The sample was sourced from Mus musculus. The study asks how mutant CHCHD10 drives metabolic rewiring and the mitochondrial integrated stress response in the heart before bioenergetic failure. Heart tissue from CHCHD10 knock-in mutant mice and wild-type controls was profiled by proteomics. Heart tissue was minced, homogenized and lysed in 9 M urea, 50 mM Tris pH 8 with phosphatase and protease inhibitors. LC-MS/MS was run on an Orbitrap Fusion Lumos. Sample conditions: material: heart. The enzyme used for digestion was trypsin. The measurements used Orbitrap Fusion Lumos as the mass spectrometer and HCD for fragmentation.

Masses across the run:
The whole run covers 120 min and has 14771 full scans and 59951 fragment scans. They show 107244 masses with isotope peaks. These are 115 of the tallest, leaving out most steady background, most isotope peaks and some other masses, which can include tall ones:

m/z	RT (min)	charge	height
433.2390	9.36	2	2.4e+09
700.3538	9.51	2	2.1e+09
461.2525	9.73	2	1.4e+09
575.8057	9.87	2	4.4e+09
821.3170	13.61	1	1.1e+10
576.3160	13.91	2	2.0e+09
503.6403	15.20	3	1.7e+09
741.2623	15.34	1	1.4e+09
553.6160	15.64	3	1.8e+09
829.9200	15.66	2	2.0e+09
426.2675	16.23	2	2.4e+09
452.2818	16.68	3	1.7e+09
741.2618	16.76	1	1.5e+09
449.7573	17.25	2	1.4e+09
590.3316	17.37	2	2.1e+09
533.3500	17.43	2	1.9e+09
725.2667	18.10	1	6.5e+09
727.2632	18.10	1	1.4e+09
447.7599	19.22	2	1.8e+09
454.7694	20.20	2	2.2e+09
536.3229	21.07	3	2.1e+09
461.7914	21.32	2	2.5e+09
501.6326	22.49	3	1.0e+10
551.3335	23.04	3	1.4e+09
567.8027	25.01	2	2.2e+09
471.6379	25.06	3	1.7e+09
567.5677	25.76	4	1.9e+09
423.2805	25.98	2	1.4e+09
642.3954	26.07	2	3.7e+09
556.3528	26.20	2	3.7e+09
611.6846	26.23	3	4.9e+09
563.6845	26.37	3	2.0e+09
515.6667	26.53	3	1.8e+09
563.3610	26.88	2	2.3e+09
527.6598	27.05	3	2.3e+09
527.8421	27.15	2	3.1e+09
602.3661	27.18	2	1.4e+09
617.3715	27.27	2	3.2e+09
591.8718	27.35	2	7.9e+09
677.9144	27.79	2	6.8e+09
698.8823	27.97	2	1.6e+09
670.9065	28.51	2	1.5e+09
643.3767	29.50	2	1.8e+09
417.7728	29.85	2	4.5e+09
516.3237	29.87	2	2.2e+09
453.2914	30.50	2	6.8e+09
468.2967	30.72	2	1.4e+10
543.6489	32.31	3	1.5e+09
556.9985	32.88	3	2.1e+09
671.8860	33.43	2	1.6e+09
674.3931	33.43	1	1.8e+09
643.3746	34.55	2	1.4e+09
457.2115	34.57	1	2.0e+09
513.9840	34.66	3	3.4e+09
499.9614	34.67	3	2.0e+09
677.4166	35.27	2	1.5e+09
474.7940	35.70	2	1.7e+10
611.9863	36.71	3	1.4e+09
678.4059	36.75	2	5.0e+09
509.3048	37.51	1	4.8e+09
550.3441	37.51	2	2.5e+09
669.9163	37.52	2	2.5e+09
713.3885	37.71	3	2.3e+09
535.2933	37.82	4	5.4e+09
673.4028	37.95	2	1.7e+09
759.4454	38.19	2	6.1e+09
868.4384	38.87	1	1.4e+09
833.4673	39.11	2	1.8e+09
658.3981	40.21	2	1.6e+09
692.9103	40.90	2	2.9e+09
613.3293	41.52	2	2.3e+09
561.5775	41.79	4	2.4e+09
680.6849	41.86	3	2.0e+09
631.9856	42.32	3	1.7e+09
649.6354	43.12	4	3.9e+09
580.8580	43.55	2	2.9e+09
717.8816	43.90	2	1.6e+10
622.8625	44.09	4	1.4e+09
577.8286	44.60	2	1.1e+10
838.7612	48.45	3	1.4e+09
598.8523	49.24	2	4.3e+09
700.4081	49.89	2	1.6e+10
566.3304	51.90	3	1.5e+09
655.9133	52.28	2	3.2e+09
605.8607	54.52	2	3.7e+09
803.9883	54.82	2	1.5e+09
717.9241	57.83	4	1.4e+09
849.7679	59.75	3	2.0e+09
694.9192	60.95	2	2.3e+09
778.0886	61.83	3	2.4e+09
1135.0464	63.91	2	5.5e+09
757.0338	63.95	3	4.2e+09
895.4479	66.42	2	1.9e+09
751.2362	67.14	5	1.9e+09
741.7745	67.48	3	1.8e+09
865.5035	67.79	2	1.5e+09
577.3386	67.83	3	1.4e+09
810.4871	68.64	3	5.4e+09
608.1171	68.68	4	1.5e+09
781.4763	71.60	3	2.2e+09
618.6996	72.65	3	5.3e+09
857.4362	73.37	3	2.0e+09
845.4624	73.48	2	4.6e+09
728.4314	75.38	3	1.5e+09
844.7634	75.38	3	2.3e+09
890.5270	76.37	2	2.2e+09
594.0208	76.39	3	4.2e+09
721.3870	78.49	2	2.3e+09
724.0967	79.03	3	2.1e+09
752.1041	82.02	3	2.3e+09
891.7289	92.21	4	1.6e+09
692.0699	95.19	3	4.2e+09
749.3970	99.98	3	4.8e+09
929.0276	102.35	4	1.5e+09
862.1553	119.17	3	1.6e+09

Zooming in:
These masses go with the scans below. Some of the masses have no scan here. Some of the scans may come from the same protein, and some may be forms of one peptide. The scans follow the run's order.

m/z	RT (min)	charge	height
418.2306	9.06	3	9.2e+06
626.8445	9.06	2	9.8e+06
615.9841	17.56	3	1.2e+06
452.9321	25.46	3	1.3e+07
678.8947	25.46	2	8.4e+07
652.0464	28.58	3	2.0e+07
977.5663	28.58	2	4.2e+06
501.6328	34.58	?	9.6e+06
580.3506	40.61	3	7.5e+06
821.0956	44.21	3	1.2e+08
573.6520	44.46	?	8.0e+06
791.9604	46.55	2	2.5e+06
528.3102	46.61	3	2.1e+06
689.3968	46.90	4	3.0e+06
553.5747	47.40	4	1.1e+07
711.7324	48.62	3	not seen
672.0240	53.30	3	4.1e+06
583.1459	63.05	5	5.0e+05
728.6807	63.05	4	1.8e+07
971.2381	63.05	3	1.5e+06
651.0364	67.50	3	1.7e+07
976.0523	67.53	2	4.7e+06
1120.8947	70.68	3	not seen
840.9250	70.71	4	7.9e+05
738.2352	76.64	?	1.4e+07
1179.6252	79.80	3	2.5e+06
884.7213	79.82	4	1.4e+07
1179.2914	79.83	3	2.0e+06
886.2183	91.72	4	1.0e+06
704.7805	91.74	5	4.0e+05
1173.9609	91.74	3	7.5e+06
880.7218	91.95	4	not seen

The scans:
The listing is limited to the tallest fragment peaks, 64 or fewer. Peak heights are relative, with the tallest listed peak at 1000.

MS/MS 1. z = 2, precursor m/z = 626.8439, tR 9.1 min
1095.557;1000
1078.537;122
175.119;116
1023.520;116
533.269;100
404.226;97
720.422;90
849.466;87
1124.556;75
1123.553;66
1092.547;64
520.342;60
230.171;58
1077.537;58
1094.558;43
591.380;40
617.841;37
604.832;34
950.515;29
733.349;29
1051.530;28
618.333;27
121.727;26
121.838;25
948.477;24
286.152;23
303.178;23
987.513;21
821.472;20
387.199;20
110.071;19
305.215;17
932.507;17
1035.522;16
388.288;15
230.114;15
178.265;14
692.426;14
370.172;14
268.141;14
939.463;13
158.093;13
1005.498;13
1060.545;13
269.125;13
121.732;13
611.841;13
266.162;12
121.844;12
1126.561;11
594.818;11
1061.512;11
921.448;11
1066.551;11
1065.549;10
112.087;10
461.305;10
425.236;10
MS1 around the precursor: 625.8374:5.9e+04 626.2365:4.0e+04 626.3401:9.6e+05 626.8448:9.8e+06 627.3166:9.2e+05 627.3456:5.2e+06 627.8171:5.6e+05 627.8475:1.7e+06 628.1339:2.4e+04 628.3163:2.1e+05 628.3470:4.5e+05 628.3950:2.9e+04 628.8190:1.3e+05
Ions assigned: y1 at 175.119; y2 at 303.178; y3 at 404.226; y4 at 533.269; y6 at 733.349; b2 at 520.342; b3 at 591.380; b4 at 720.422; b5 at 849.466; b5 2+ at 425.236; b6 at 950.515; y1-NH3 at 158.093; y2-NH3 at 286.152; y3-NH3 at 387.199; b6-H2O at 932.507; a4 at 692.426; a5 at 821.472; precursor-H2O 2+ at 617.841; precursor-NH3 2+ at 618.333; immonium R-NH3 at 112.087; tag ion at 305.215
Peptide candidates:
1. SK[TMTpro]AEETQR | 0.99

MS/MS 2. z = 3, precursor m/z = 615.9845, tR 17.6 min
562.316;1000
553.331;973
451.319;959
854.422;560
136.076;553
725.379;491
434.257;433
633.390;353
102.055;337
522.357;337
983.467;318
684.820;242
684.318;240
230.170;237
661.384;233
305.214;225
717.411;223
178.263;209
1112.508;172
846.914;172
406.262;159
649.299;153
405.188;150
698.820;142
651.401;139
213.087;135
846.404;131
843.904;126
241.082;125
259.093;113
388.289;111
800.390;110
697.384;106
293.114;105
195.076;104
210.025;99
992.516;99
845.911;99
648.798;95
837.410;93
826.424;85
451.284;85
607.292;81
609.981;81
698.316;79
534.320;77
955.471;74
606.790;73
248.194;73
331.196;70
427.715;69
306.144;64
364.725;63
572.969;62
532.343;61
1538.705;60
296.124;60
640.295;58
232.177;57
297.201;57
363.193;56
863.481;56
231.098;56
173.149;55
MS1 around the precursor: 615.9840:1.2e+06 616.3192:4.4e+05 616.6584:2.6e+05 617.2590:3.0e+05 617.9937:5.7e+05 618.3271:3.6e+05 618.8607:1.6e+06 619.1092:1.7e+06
Ions assigned: y1 at 451.319; y2 at 522.357; y3 at 651.401; y5 at 863.481; y6 at 992.516; b1 at 434.257; b2 at 562.316; b3 at 725.379; b4 at 854.422; b5 at 983.467; b6 at 1112.508; y3-H2O at 633.390; y4-NH3 at 717.411; a1 at 406.262; a2 at 534.320; a3 at 697.384; a4 at 826.424; a5 at 955.471; precursor-H2O 3+ at 609.981; internal ET[Dehydrated]-H2O at 195.076; internal ET[Dehydrated] at 213.087; internal EE-CO at 231.098; internal EE-H2O at 241.082; internal EE at 259.093; internal YE at 293.114; immonium E at 102.055; immonium Y at 136.076; tag ion at 305.214
Peptide candidates:
1. [TMTpro]-EQYEEET[Dehydrated]EAK[TMTpro] | 0.75
2. [TMTpro]-EQYEEETE[Dehydrated]AK[TMTpro] | 0.10
The site of the modification is ambiguous.

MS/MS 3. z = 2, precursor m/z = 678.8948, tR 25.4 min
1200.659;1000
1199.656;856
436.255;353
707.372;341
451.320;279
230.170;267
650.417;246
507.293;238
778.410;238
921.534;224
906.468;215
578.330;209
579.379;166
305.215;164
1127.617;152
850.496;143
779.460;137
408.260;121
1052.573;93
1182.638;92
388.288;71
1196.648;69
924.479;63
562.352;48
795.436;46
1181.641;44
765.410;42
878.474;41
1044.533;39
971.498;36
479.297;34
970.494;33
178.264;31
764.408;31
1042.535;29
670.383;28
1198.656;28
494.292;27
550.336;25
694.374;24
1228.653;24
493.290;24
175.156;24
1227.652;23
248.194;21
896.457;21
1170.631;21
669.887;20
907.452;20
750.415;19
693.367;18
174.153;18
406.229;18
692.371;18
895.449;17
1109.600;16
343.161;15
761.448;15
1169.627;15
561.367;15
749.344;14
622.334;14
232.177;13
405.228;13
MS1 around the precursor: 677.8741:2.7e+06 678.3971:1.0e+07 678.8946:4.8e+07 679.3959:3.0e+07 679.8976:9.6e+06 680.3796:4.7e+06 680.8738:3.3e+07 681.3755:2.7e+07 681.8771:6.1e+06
Ions assigned: y1 at 451.320; y2 at 579.379; y3 at 650.417; y4 at 779.460; y5 at 850.496; y6 at 921.534; b1 at 436.255; b2 at 507.293; b3 at 578.330; b4 at 707.372; b5 at 778.410; b6 at 906.468; y2-H2O at 561.367; y2-NH3 at 562.352; y4-H2O at 761.448; a1 at 408.260; a2 at 479.297; a3 at 550.336; a5 at 750.415; a6 at 878.474; precursor-H2O 2+ at 669.887; precursor-NH3 2+ at 670.383; internal AAEA at 343.161; tag ion at 305.215
Peptide candidates:
1. [TMTpro]-MAAEAQK[TMTpro] | 0.99

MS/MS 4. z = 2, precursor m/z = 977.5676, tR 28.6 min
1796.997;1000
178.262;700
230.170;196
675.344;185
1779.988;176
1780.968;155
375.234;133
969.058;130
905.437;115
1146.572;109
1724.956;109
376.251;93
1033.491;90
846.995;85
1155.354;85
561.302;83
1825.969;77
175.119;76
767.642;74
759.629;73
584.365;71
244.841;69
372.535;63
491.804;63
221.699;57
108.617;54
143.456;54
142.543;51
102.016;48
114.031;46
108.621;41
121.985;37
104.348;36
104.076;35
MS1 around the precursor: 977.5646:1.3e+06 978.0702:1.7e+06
Ions assigned: y1 at 175.119; y3 at 375.234; y5 at 561.302; y6 at 675.344; y8 at 905.437; y9 at 1033.491; y10 at 1146.572; b1 at 376.251; b10 2+ at 846.995; b11 at 1779.988; precursor-NH3 2+ at 969.058
Peptide candidates:
1. [TMTpro]-AK[TMTpro]LQTENGELSR | 0.99

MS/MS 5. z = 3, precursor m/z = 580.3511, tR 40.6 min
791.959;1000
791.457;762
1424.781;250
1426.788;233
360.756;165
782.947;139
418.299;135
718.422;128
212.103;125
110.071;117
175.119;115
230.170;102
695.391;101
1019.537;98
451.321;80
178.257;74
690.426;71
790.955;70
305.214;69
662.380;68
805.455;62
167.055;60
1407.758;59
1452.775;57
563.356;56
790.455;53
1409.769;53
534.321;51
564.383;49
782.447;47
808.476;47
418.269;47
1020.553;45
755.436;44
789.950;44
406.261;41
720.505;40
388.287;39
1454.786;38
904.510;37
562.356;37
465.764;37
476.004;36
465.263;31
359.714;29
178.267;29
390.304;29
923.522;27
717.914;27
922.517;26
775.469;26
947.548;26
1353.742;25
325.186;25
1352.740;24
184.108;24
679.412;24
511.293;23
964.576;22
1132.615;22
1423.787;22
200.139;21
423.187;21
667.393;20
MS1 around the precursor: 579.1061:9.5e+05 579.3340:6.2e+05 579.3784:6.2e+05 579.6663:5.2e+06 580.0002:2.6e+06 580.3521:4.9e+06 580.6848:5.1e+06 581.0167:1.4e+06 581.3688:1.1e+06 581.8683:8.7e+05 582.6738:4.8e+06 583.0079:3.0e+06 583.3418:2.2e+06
Ions assigned: y1 at 175.119; y3 at 720.505; y3 2+ at 360.756; y4 2+ at 418.269; y5 at 964.576; y8 2+ at 667.393; b1 at 406.261; b2 at 534.321; b3 at 662.380; b4 at 775.469; b5 at 904.510; b6 at 1019.537; b7 at 1132.615; y5-NH3 at 947.548; tag ion at 305.214
Peptide candidates:
1. [TMTpro]-TQQLEDLK[TMTpro]R | 0.90

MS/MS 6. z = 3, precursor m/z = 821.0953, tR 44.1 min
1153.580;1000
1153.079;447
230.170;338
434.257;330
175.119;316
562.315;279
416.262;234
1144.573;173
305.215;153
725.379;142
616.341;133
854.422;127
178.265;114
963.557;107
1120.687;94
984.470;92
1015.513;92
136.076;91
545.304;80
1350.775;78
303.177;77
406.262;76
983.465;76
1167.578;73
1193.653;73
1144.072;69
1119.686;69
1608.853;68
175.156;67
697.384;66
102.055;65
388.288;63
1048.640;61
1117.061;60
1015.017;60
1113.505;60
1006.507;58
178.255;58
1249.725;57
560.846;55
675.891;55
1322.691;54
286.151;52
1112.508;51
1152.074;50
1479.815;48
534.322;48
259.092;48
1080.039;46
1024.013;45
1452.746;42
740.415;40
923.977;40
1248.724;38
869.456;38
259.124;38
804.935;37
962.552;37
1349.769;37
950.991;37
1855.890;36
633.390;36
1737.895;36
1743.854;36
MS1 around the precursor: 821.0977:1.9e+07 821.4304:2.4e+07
Ions assigned: y1 at 175.119; y2 at 303.177; y3 at 416.262; y4 at 545.304; y5 at 616.341; y6 at 1048.640; y7 at 1119.686; y8 at 1248.724; y9 at 1349.769; b1 at 434.257; b2 at 562.315; b3 at 725.379; b4 at 854.422; b5 at 983.465; b6 at 1112.508; b14 2+ at 1144.072; y2-NH3 at 286.151; a1 at 406.262; a2 at 534.322; a3 at 697.384; internal EAK[TMTpro] at 633.390; immonium E at 102.055; immonium Y at 136.076; tag ion at 305.215; b5 iso1 at 984.470; b6 iso1 at 1113.505; y7 iso1 at 1120.687; b14 2+ iso1 at 1144.573; y8 iso1 at 1249.725
Peptide candidates:
1. [TMTpro]-EQYEEETEAK[TMTpro]AELQR | 0.99

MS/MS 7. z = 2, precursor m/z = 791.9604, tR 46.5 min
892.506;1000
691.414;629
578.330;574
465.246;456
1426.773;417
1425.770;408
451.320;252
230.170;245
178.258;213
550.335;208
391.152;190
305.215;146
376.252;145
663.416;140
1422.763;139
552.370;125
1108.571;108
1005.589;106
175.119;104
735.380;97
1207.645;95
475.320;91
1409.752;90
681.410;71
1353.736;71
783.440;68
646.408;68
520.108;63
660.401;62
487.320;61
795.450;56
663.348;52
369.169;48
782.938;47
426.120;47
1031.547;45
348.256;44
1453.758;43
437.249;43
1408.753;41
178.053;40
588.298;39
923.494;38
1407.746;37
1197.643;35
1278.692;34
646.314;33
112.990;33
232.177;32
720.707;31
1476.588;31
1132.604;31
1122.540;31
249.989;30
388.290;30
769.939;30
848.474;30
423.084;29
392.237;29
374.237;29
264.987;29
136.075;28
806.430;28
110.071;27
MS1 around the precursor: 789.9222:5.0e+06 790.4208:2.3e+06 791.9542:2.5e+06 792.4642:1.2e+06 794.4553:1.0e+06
Ions assigned: y1 at 451.320; y2 at 552.370; y3 at 681.410; y4 at 795.450; y5 at 892.506; y6 at 1005.589; b1 at 465.246; b2 at 578.330; b3 at 691.414; b6 at 1031.547; b7 at 1132.604; a1 at 437.249; a2 at 550.335; a3 at 663.416; precursor-NH3 2+ at 783.440; tag ion at 305.215
Peptide candidates:
1. [TMTpro]-C[Carbamidomethyl]IIPNETK[TMTpro] | 0.50
2. [TMTpro]-C[Carbamidomethyl]LIPNETK[TMTpro] | 0.50
The I/L forms fit the peaks equally well.

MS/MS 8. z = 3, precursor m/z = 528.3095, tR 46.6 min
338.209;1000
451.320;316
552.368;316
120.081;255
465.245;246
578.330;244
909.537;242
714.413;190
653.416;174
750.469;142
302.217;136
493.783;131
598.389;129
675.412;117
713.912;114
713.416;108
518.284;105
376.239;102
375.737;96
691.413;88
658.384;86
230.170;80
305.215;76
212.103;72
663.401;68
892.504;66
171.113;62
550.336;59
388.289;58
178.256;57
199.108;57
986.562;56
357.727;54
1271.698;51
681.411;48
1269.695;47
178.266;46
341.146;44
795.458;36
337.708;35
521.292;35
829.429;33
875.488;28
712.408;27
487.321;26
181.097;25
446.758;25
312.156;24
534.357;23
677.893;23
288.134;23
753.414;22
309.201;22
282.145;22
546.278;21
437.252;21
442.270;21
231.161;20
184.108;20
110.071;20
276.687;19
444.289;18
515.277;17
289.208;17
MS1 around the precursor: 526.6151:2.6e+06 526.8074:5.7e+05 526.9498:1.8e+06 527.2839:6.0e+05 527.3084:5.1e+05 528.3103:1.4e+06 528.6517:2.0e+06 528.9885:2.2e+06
Ions assigned: y1 at 451.320; y2 at 552.368; y2 2+ at 276.687; y3 at 681.411; y4 at 795.458; y5 at 892.504; y5 2+ at 446.758; b1 at 465.245; b2 at 578.330; b3 at 691.413; y2-H2O at 534.357; y3-H2O at 663.401; y5-NH3 at 875.488; a1 at 437.252; a2 at 550.336; internal PNE at 341.146; tag ion at 305.215
Peptide candidates:
1. [TMTpro]-C[Carbamidomethyl]IIPNETK[TMTpro] | 0.50
2. [TMTpro]-C[Carbamidomethyl]LIPNETK[TMTpro] | 0.50
The I/L forms fit the peaks equally well.

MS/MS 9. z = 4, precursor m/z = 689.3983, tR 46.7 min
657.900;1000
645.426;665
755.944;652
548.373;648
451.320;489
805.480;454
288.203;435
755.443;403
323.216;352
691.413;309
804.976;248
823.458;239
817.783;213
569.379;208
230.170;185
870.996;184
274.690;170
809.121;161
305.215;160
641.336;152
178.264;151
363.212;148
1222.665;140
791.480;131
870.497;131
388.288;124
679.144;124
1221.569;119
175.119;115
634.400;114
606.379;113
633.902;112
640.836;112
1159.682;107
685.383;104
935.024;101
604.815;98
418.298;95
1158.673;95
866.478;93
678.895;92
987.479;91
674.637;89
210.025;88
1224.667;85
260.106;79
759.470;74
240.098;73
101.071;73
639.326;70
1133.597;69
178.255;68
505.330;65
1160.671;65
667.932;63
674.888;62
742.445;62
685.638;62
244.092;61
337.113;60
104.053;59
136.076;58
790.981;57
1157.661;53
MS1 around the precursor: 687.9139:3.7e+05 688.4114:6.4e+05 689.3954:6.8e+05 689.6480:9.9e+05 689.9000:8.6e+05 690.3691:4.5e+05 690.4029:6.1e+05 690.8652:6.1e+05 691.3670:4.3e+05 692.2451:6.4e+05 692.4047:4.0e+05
Ions assigned: y1 at 451.320; y2 at 548.373; y2 2+ at 274.690; y3 at 645.426; y3 2+ at 323.216; y4 at 759.470; b2 at 505.330; b3 at 606.379; b5 2+ at 569.379; b6 2+ at 633.902; b7 2+ at 691.413; b8 2+ at 755.443; b9 2+ at 804.976; b10 2+ at 870.497; y4-NH3 at 742.445; immonium Q at 101.071; immonium M at 104.053; tag ion at 305.215; b6 2+ iso1 at 634.400; b8 2+ iso1 at 755.944; b9 2+ iso1 at 805.480; b10 2+ iso1 at 870.996
Peptide candidates:
1. [TMTpro]-TVTVK[TMTpro]EDQVMQQNPPK[TMTpro] | 0.99

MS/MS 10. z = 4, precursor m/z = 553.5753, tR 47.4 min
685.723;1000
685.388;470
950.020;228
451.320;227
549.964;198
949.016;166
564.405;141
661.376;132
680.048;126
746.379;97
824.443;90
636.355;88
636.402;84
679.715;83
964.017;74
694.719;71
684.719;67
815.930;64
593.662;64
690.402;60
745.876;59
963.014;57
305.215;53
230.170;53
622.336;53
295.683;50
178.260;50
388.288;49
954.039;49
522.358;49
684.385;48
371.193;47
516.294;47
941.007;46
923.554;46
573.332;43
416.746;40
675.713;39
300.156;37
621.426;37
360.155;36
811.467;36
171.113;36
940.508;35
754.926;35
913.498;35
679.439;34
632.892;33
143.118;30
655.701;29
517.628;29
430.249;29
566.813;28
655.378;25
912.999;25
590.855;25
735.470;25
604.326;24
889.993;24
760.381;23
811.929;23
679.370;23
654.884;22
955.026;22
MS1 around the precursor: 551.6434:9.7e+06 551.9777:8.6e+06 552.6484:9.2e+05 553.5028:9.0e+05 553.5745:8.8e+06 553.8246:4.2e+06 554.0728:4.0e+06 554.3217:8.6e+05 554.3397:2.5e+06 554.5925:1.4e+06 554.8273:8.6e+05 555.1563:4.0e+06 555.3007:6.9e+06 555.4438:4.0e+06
Ions assigned: y1 at 451.320; y2 at 564.405; y5 at 923.554; y7 2+ at 590.855; y8 2+ at 654.884; y9 2+ at 690.402; y10 2+ at 754.926; y11 2+ at 811.467; b2 2+ at 295.683; b4 2+ at 416.746; b6 2+ at 516.294; b7 2+ at 566.813; b8 3+ at 430.249; b11 2+ at 824.443; b11 3+ at 549.964; b2-NH3 at 573.332; b8-NH3 2+ at 636.355; b9-H2O 2+ at 684.385; b11-NH3 2+ at 815.930; internal PFD at 360.155; tag ion at 305.215
Peptide candidates:
1. [TMTpro]-ERLEAQTRPFDLK[TMTpro] | 0.99

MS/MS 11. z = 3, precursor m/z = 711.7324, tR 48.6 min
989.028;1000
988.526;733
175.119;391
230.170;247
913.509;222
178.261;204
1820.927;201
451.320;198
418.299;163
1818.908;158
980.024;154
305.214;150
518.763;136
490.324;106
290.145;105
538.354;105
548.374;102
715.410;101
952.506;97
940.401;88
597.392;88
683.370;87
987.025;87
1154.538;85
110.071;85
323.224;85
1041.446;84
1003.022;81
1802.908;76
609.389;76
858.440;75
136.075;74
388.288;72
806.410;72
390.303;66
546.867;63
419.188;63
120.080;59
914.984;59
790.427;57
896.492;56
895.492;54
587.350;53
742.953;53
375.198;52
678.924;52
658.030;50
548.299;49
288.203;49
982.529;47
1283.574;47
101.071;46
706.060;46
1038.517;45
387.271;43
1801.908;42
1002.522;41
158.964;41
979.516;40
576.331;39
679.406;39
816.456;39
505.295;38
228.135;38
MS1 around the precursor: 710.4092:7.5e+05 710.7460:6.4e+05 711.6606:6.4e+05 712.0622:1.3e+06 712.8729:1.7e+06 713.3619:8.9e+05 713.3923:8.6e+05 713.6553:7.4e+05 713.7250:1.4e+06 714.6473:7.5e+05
Ions assigned: y1 at 175.119; y2 at 290.145; y3 at 419.188; y7 at 940.401; y8 at 1041.446; y9 at 1154.538; y10 at 1283.574; y11 2+ at 858.440; b1 at 418.299; b3 2+ at 490.324; b4 2+ at 546.867; b5 2+ at 597.392; b6 2+ at 678.924; b7 2+ at 742.953; b11 2+ at 980.024; b4-NH3 2+ at 538.354; b10-H2O 2+ at 913.509; a1 at 390.303; immonium Q at 101.071; immonium Y at 136.075; tag ion at 305.214
Peptide candidates:
1. [TMTpro]-IK[TMTpro]ELTYQTEEDR | 0.99

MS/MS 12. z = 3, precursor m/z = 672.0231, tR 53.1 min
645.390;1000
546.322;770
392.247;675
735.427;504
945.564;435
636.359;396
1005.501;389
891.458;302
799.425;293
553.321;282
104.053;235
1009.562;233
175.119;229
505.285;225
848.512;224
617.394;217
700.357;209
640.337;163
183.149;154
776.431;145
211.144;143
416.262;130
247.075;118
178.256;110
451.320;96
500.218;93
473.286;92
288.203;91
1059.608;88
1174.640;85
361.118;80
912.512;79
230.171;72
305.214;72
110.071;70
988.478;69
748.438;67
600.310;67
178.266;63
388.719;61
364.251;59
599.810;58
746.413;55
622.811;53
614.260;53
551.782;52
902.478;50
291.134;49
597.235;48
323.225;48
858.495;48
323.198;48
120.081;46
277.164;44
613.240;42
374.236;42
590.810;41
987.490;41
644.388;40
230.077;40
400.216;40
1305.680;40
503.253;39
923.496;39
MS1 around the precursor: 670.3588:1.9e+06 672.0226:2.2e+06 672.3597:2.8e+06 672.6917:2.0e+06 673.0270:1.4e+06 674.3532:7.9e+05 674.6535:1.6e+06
Ions assigned: y1 at 175.119; y2 at 288.203; y3 at 416.262; y4 at 553.321; y4 2+ at 277.164; y5 at 700.357; y6 at 799.425; y6 2+ at 400.216; y7 at 912.512; y8 at 1009.562; y8 2+ at 505.285; b1 at 392.247; b3 at 546.322; b4 at 645.390; b5 at 776.431; b6 at 891.458; b7 at 1005.501; y5-CH4SO at 636.359; y6-CH4SO at 735.427; y7-CH4SO at 848.512; y8-CH4SO at 945.564; y8-CH4SO 2+ at 473.286; y9-CH4SO at 1059.608; y10-CH4SO at 1174.640; y11-CH4SO at 1305.680; b7-H2O at 987.490; b7-NH3 at 988.478; a1 at 364.251; a4 at 617.394; a5 at 748.438; internal PL-CO at 183.149; internal PL at 211.144; internal DN at 230.077; internal MD at 247.075; internal MDN at 361.118; internal PGVMD at 500.218; internal PGVMDN at 614.260; immonium M at 104.053; immonium H at 110.071; tag ion at 305.214
Peptide candidates:
1. [TMTpro]-SPGVMDNPLVM[Oxidation]HQLR | 0.99

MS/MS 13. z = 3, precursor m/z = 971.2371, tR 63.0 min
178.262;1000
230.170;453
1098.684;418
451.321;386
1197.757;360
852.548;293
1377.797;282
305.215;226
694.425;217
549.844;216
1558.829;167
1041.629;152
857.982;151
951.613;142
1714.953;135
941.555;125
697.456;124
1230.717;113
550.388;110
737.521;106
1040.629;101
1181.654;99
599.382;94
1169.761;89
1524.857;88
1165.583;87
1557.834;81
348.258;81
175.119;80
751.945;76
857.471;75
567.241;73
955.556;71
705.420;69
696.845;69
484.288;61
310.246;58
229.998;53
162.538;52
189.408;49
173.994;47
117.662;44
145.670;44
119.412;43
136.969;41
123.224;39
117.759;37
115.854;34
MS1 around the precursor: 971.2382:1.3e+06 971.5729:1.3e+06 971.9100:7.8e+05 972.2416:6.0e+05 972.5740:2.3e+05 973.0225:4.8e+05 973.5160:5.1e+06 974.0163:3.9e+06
Ions assigned: y1 at 451.321; y2 at 550.388; y3 at 697.456; y5 at 955.556; y6 2+ at 694.425; y7 2+ at 751.945; y9 at 1714.953; y9 2+ at 857.982; b1 at 737.521; b2 at 852.548; b3 at 951.613; b4 at 1098.684; b4 2+ at 549.844; b5 at 1197.757; b5 2+ at 599.382; b7 2+ at 705.420; b8 at 1524.857; b12 2+ at 1181.654; a5 at 1169.761; tag ion at 305.215
Peptide candidates:
1. [TMTpro]-K[TMTpro]DVFVPDDK[TMTpro]EEFVK[TMTpro] | 0.99

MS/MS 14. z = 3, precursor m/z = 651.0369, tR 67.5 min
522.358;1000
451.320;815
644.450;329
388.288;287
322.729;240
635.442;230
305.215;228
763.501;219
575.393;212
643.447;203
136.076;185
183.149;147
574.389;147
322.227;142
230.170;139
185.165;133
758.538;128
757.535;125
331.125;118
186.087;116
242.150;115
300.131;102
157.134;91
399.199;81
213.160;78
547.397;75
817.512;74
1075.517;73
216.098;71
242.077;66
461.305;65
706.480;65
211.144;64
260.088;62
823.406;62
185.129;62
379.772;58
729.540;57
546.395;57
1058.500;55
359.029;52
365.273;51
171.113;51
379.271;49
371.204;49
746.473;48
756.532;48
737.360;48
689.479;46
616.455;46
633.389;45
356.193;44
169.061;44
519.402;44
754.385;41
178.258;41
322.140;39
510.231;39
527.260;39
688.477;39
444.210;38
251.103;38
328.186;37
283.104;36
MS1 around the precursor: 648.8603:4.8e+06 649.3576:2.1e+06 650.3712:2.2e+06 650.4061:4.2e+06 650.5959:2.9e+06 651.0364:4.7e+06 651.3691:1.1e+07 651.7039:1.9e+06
Ions assigned: y1 at 451.320; y2 at 522.358; y3 at 635.442; y4 at 706.480; y5 at 763.501; b2 at 186.087; b3 at 300.131; b4 at 399.199; b5 at 527.260; b7 at 754.385; b10 at 1075.517; y5-NH3 at 746.473; b2-NH3 at 169.061; b3-NH3 at 283.104; b5-NH3 at 510.231; b7-NH3 at 737.360; b8-H2O at 823.406; b10-NH3 at 1058.500; a4 at 371.204; internal AI-CO at 157.134; internal IG at 171.113; internal AI at 185.129; internal AIG at 242.150; internal SY at 251.103; internal SYA at 322.140; internal VQQ at 356.193; immonium Y at 136.076; tag ion at 305.215
Peptide candidates:
1. GQNVQQVSYAIGALAK[TMTpro] | 0.99

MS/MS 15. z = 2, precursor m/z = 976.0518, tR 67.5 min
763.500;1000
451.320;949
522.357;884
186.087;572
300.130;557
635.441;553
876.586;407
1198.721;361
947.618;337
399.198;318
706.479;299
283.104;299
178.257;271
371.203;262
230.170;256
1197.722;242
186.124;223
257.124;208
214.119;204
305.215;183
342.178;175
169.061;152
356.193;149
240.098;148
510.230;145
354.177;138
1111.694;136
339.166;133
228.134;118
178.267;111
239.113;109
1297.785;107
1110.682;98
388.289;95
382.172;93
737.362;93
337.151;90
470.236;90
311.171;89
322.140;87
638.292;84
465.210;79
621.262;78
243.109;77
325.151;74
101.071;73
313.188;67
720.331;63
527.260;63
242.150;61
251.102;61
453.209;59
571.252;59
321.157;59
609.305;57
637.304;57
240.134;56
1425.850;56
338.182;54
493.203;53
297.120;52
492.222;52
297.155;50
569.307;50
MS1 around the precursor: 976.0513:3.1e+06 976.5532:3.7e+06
Same neutral mass as scan 14, in a different charge state and at about the same time. Recurring here: scan 14's b3, b4, b5, y1, y2, y3, y4 and y5.
Ions assigned: y1 at 451.320; y2 at 522.357; y3 at 635.441; y4 at 706.479; y5 at 763.500; y6 at 876.586; y7 at 947.618; y8 at 1110.682; y9 at 1197.722; b2 at 186.087; b3 at 300.130; b4 at 399.198; b5 at 527.260; b2-NH3 at 169.061; b3-NH3 at 283.104; b4-NH3 at 382.172; b5-NH3 at 510.230; b6-H2O at 637.304; b6-NH3 at 638.292; b7-NH3 at 737.362; a4 at 371.203; internal NV-CO at 186.124; internal NV at 214.119; internal VQ at 228.134; internal AIG at 242.150; internal QN at 243.109; internal SY at 251.102; internal QQ at 257.124; internal AIGA at 313.188; internal SYA at 322.140; internal QNV at 342.178; internal VQQ at 356.193; internal QNVQ at 470.236; immonium Q at 101.071; tag ion at 305.215; y8 iso1 at 1111.694
Peptide candidates:
1. GQNVQQVSYAIGALAK[TMTpro] | 0.99

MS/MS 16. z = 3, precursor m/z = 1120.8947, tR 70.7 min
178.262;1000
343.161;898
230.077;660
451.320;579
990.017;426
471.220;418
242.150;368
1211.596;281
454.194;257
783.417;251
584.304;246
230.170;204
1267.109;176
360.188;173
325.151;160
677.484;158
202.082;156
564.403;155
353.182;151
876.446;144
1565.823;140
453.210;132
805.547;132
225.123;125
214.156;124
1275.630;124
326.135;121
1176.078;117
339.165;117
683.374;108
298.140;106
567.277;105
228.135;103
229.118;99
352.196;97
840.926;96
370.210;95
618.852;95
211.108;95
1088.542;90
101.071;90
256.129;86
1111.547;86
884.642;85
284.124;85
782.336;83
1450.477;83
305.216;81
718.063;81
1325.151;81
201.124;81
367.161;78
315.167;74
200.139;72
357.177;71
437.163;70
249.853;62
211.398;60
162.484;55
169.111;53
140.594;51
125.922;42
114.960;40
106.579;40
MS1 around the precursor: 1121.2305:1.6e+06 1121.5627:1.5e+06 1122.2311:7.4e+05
Ions assigned: y1 at 451.320; y2 at 564.403; y3 at 677.484; y4 at 805.547; y7 2+ at 618.852; y8 2+ at 683.374; y10 at 1565.823; y10 2+ at 783.417; y11 2+ at 840.926; y12 2+ at 876.446; y14 2+ at 990.017; y16 2+ at 1111.547; y17 2+ at 1176.078; y18 2+ at 1211.596; y19 2+ at 1275.630; y20 2+ at 1325.151; b2 at 230.077; b3 at 343.161; b4 at 471.220; b5 at 584.304; y19-NH3 2+ at 1267.109; b3-H2O at 325.151; b3-NH3 at 326.135; b4-H2O at 453.210; b4-NH3 at 454.194; b5-NH3 at 567.277; a2 at 202.082; a3 at 315.167; internal QV-CO at 200.139; internal DL-CO at 201.124; internal LQ-CO at 214.156; internal QV at 228.135; internal DL at 229.118; internal LQ at 242.150; internal DLQ at 357.177; internal QLQ at 370.210; immonium Q at 101.071; tag ion at 305.216
Peptide candidates:
1. NDLQLQVQAEQDNLADAEERC[Carbamidomethyl]DQLIK[TMTpro] | 0.99

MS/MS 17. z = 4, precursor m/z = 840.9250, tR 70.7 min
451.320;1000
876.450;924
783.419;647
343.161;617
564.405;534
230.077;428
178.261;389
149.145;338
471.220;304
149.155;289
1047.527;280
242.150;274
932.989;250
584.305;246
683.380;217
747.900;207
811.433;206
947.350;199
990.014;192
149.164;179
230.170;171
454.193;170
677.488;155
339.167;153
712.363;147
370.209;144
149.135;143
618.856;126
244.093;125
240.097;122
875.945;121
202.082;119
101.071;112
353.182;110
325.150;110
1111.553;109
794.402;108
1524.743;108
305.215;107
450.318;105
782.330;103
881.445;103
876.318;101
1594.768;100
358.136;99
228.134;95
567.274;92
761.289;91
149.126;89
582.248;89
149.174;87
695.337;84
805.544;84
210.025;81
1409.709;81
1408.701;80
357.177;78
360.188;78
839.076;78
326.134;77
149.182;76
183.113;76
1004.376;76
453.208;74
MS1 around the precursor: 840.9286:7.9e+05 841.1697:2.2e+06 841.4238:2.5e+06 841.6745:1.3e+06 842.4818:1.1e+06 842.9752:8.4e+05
The same neutral mass as scan 16, at another charge and at about the same time. Shared peaks include scan 16's y3, y4, y7 2+, y8 2+, y10 2+, y12 2+, y14 2+ and y16 2+.
Ions assigned: y1 at 451.320; y2 at 564.405; y3 at 677.488; y4 at 805.544; y7 2+ at 618.856; y8 2+ at 683.380; y9 2+ at 747.900; y10 2+ at 783.419; y12 2+ at 876.450; y13 2+ at 932.989; y14 2+ at 990.014; y15 2+ at 1047.527; y16 2+ at 1111.553; b2 at 230.077; b3 at 343.161; b4 at 471.220; b5 at 584.305; b6 at 712.363; b7 at 811.433; b3-H2O at 325.150; b3-NH3 at 326.134; b4-H2O at 453.208; b4-NH3 at 454.193; b5-NH3 at 567.274; b6-NH3 at 695.337; b7-NH3 at 794.402; a2 at 202.082; internal QV at 228.134; internal LQ at 242.150; internal QD at 244.093; internal DLQ at 357.177; internal QDN at 358.136; internal QLQ at 370.209; immonium Q at 101.071; tag ion at 305.215
Peptide candidates:
1. NDLQLQVQAEQDNLADAEERC[Carbamidomethyl]DQLIK[TMTpro] | 0.99

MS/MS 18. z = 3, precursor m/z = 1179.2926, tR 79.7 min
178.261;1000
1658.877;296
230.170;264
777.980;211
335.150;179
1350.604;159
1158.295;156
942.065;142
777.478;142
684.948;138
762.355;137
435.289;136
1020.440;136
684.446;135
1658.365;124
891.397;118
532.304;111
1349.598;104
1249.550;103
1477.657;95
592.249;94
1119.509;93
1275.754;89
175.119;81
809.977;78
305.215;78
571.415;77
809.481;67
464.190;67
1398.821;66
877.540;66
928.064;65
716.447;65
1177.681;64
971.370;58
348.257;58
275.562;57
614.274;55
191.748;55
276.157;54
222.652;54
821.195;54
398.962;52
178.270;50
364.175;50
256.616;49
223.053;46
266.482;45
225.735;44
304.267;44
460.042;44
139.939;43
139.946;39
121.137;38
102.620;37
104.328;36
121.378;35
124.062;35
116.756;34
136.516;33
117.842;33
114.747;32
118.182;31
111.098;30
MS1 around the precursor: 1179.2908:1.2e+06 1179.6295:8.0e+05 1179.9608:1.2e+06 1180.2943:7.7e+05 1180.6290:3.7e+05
Ions assigned: y1 at 175.119; y2 at 335.150; y3 at 464.190; y4 at 592.249; y6 at 762.355; y7 at 891.397; y8 at 1020.440; y9 at 1119.509; y11 at 1349.598; y12 at 1477.657; b4 2+ at 716.447; b6 2+ at 809.481; tag ion at 305.215; b6 2+ iso1 at 809.977; y11 iso1 at 1350.604
Peptide candidates:
1. [TMTpro]-K[TMTpro]K[TMTpro]M[Oxidation]DADLSQLQTEVEEAVQEC[Carbamidomethyl]R | 0.99

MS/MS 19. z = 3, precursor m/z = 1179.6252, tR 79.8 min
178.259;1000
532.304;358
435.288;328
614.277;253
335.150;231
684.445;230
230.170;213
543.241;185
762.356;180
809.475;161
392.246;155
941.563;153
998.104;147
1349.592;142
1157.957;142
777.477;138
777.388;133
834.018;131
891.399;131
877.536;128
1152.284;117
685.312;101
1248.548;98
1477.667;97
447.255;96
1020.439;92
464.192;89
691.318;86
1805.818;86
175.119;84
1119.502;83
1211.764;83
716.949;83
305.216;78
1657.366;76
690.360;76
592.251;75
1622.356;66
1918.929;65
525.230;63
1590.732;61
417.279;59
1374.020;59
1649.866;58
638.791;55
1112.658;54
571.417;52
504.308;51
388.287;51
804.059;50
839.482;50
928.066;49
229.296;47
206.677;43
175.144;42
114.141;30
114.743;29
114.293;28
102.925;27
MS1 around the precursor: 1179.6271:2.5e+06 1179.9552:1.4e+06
Ions assigned: y1 at 175.119; y2 at 335.150; y3 at 464.192; y4 at 592.251; y5 at 691.318; y6 at 762.356; y7 at 891.399; y8 at 1020.439; y9 at 1119.502; y10 at 1248.548; y11 at 1349.592; y12 at 1477.667; y13 at 1590.732; y15 at 1805.818; y16 at 1918.929; b6 2+ at 809.475; precursor-CH4SO 3+ at 1157.957; tag ion at 305.216
Peptide candidates:
1. [TMTpro]-K[TMTpro]K[TMTpro]M[Oxidation]DADLSQLQTEVEEAVQEC[Carbamidomethyl]R with an M+1 precursor | 0.99

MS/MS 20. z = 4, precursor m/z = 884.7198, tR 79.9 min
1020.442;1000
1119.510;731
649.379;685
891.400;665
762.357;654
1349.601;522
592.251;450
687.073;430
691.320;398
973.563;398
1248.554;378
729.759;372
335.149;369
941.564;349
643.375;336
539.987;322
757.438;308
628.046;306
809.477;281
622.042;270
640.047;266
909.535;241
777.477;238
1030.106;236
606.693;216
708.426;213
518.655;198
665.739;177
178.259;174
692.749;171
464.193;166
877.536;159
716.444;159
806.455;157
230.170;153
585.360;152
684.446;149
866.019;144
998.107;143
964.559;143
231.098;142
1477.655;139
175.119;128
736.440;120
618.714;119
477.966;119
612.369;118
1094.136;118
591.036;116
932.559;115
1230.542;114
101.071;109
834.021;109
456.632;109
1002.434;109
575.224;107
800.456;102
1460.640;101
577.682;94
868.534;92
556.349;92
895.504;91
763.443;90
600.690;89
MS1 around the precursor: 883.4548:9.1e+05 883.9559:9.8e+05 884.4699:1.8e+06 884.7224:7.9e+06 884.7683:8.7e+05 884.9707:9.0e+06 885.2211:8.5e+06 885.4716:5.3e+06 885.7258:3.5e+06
The same neutral mass as scan 18, in a different charge state and at about the same time. The peaks in common include scan 18's y3, y4, y6, y7, y8, y9, y11 and y12.
Ions assigned: y1 at 175.119; y2 at 335.149; y3 at 464.193; y4 at 592.251; y5 at 691.320; y6 at 762.357; y7 at 891.400; y8 at 1020.442; y9 at 1119.510; y10 at 1248.554; y11 at 1349.601; y12 at 1477.655; b4 2+ at 716.444; b4 3+ at 477.966; b6 2+ at 809.477; b6 3+ at 539.987; b7 2+ at 866.019; b7 3+ at 577.682; b8 2+ at 909.535; b8 3+ at 606.693; b9 2+ at 973.563; b9 3+ at 649.379; b10 2+ at 1030.106; b10 3+ at 687.073; b11 2+ at 1094.136; b11 3+ at 729.759; b12 3+ at 763.443; b13 3+ at 806.455; y4-NH3 at 575.224; y8-H2O at 1002.434; y10-H2O at 1230.542; y12-NH3 at 1460.640; b9-H2O 2+ at 964.559; internal TE at 231.098; immonium Q at 101.071
Peptide candidates:
1. [TMTpro]-K[TMTpro]K[TMTpro]M[Oxidation]DADLSQLQTEVEEAVQEC[Carbamidomethyl]R | 0.99

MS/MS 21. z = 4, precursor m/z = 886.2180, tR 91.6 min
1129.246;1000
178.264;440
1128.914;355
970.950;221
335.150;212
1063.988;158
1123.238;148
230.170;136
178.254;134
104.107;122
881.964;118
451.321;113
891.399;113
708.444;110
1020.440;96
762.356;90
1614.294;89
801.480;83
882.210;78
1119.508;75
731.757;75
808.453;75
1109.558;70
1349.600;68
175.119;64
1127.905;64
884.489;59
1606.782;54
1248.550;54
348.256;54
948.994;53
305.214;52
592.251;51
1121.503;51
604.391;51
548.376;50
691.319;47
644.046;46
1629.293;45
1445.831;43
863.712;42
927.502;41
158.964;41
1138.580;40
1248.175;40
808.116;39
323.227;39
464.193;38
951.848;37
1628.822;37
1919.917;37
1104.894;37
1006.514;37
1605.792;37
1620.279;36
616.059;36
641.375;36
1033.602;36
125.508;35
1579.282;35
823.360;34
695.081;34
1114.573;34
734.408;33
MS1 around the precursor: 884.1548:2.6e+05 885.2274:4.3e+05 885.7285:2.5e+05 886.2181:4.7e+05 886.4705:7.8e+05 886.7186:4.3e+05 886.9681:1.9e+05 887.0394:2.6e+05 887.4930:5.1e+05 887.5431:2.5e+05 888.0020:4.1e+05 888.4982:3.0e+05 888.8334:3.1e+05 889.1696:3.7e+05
Ions assigned: no assignments
Peptide candidates: not identified

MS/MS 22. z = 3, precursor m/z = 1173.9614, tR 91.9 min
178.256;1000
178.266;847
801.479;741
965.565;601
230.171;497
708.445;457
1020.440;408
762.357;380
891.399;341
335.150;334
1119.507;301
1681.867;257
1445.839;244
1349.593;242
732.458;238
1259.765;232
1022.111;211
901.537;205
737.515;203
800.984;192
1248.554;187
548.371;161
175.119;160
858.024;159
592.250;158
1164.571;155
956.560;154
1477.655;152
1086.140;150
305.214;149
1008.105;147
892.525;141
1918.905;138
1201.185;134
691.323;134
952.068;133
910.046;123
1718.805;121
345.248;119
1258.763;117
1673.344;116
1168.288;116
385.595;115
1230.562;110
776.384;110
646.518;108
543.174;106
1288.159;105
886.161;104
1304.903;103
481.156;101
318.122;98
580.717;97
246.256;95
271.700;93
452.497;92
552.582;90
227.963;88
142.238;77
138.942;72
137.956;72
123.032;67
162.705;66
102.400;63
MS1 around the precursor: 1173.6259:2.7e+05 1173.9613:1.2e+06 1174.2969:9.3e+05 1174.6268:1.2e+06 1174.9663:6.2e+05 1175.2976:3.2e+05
Relative to scan 20, the neutral mass is about 15.99 Da lighter. Recurring here: that scan's y5, y6, y7, y8, y9, y10, y11 and y12. Shifted by that mass, divided by the ion's charge: scan 20's b4 2+ to 708.445, b6 2+ to 801.479, b7 2+ to 858.024, b8 2+ to 901.537, b9 2+ to 965.565.
Ions assigned: y1 at 175.119; y2 at 335.150; y4 at 592.250; y5 at 691.323; y6 at 762.357; y7 at 891.399; y8 at 1020.440; y9 at 1119.507; y10 at 1248.554; y11 at 1349.593; y12 at 1477.655; y14 at 1718.805; y16 at 1918.905; b1 at 737.515; b4 2+ at 708.445; b6 2+ at 801.479; b7 2+ at 858.024; b8 2+ at 901.537; b9 2+ at 965.565; b10 2+ at 1022.111; b11 2+ at 1086.140; b13 2+ at 1201.185; y2-NH3 at 318.122; b8-H2O 2+ at 892.525; b9-H2O 2+ at 956.560; precursor-NH3 3+ at 1168.288; tag ion at 305.214
Peptide candidates:
1. [TMTpro]-K[TMTpro]K[TMTpro]MDADLSQLQTEVEEAVQEC[Carbamidomethyl]R | 0.99

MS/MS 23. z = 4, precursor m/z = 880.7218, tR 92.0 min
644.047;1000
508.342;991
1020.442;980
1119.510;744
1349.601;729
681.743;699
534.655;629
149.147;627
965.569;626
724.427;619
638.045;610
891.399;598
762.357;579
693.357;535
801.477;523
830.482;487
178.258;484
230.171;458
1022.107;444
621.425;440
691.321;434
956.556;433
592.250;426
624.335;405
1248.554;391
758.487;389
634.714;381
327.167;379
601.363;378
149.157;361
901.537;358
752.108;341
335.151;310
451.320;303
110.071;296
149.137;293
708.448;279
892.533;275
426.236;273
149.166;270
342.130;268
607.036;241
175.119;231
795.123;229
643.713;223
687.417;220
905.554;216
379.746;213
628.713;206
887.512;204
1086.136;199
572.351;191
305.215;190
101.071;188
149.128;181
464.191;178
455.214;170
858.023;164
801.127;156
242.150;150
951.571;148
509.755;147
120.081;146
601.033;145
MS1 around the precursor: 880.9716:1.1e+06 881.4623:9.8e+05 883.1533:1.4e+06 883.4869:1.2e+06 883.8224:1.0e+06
The same neutral mass as scan 22, in a different charge state and at about the same time. Shared peaks include that scan's y4, y5, y6, y7, y8, y9, y10 and y11.
Ions assigned: y1 at 175.119; y2 at 335.151; y3 at 464.191; y4 at 592.250; y5 at 691.321; y6 at 762.357; y7 at 891.399; y8 at 1020.442; y9 at 1119.510; y10 at 1248.554; y11 at 1349.601; b4 2+ at 708.448; b6 2+ at 801.477; b6 3+ at 534.655; b7 2+ at 858.023; b7 3+ at 572.351; b8 2+ at 901.537; b8 3+ at 601.363; b9 2+ at 965.569; b9 3+ at 644.047; b10 2+ at 1022.107; b10 3+ at 681.743; b11 2+ at 1086.136; b11 3+ at 724.427; b13 3+ at 801.127; b8-H2O 2+ at 892.533; b9-H2O 2+ at 956.556; internal QL at 242.150; immonium Q at 101.071; tag ion at 305.215
Peptide candidates:
1. [TMTpro]-K[TMTpro]K[TMTpro]MDADLSQLQTEVEEAVQEC[Carbamidomethyl]R | 0.99

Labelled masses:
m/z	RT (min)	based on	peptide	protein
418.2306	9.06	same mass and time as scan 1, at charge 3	SK[TMTpro]AEETQR	Myh7
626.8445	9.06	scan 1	SK[TMTpro]AEETQR	Myh7
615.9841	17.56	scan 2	[TMTpro]-EQYEEET[Dehydrated]EAK[TMTpro] (site uncertain)	Myh7
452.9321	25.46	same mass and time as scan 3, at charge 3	[TMTpro]-MAAEAQK[TMTpro]	Myh7
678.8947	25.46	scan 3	[TMTpro]-MAAEAQK[TMTpro]	Myh7
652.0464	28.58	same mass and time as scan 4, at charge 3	[TMTpro]-AK[TMTpro]LQTENGELSR	Myh7
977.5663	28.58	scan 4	[TMTpro]-AK[TMTpro]LQTENGELSR	Myh7
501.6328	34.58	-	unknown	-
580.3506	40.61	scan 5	[TMTpro]-TQQLEDLK[TMTpro]R	Myh7
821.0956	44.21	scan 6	[TMTpro]-EQYEEETEAK[TMTpro]AELQR	Myh7
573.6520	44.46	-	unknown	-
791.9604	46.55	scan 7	[TMTpro]-C[Carbamidomethyl]IIPNETK[TMTpro] (I or L uncertain)	Myh7 (or a close relative)
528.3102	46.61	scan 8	[TMTpro]-C[Carbamidomethyl]IIPNETK[TMTpro] (I or L uncertain)	Myh7 (or a close relative)
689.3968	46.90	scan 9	[TMTpro]-TVTVK[TMTpro]EDQVMQQNPPK[TMTpro]	Myh7
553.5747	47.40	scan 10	[TMTpro]-ERLEAQTRPFDLK[TMTpro]	Myh7
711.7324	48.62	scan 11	[TMTpro]-IK[TMTpro]ELTYQTEEDR	Myh7
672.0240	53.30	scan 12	[TMTpro]-SPGVMDNPLVM[Oxidation]HQLR	Myh7
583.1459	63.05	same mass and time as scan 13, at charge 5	[TMTpro]-K[TMTpro]DVFVPDDK[TMTpro]EEFVK[TMTpro]	Myh7
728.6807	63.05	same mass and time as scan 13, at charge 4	[TMTpro]-K[TMTpro]DVFVPDDK[TMTpro]EEFVK[TMTpro]	Myh7
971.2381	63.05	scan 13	[TMTpro]-K[TMTpro]DVFVPDDK[TMTpro]EEFVK[TMTpro]	Myh7
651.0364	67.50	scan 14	GQNVQQVSYAIGALAK[TMTpro]	Myh7
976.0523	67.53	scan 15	GQNVQQVSYAIGALAK[TMTpro]	Myh7
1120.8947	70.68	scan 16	NDLQLQVQAEQDNLADAEERC[Carbamidomethyl]DQLIK[TMTpro]	Myh7
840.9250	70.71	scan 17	NDLQLQVQAEQDNLADAEERC[Carbamidomethyl]DQLIK[TMTpro]	Myh7
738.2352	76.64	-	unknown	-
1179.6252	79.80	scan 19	[TMTpro]-K[TMTpro]K[TMTpro]M[Oxidation]DADLSQLQTEVEEAVQEC[Carbamidomethyl]R with an M+1 precursor	Myh7
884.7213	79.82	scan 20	[TMTpro]-K[TMTpro]K[TMTpro]M[Oxidation]DADLSQLQTEVEEAVQEC[Carbamidomethyl]R	Myh7
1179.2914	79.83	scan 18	[TMTpro]-K[TMTpro]K[TMTpro]M[Oxidation]DADLSQLQTEVEEAVQEC[Carbamidomethyl]R	Myh7
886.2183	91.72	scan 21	unknown	-
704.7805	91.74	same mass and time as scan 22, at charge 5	[TMTpro]-K[TMTpro]K[TMTpro]MDADLSQLQTEVEEAVQEC[Carbamidomethyl]R	Myh7
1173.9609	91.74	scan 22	[TMTpro]-K[TMTpro]K[TMTpro]MDADLSQLQTEVEEAVQEC[Carbamidomethyl]R	Myh7
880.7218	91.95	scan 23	[TMTpro]-K[TMTpro]K[TMTpro]MDADLSQLQTEVEEAVQEC[Carbamidomethyl]R	Myh7

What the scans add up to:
- Scans 1, 2, 3, 4, 5, 6, 7, 8, 9, 10, 11, 12, 13, 14, 15, 16, 17, 18, 19, 20, 22 and 23: 15 peptides of Myosin-7 (Myh7, Q91Z83). These scans cover residues 22-48, 68-83, 414-429, 672-694, 885-910, 1261-1268, 1278-1289, 1309-1317, 1345-1359, 1635-1641, 1728-1749 and 1847-1858 of its 1935 residues. 1 of the peptides could also come from a close relative.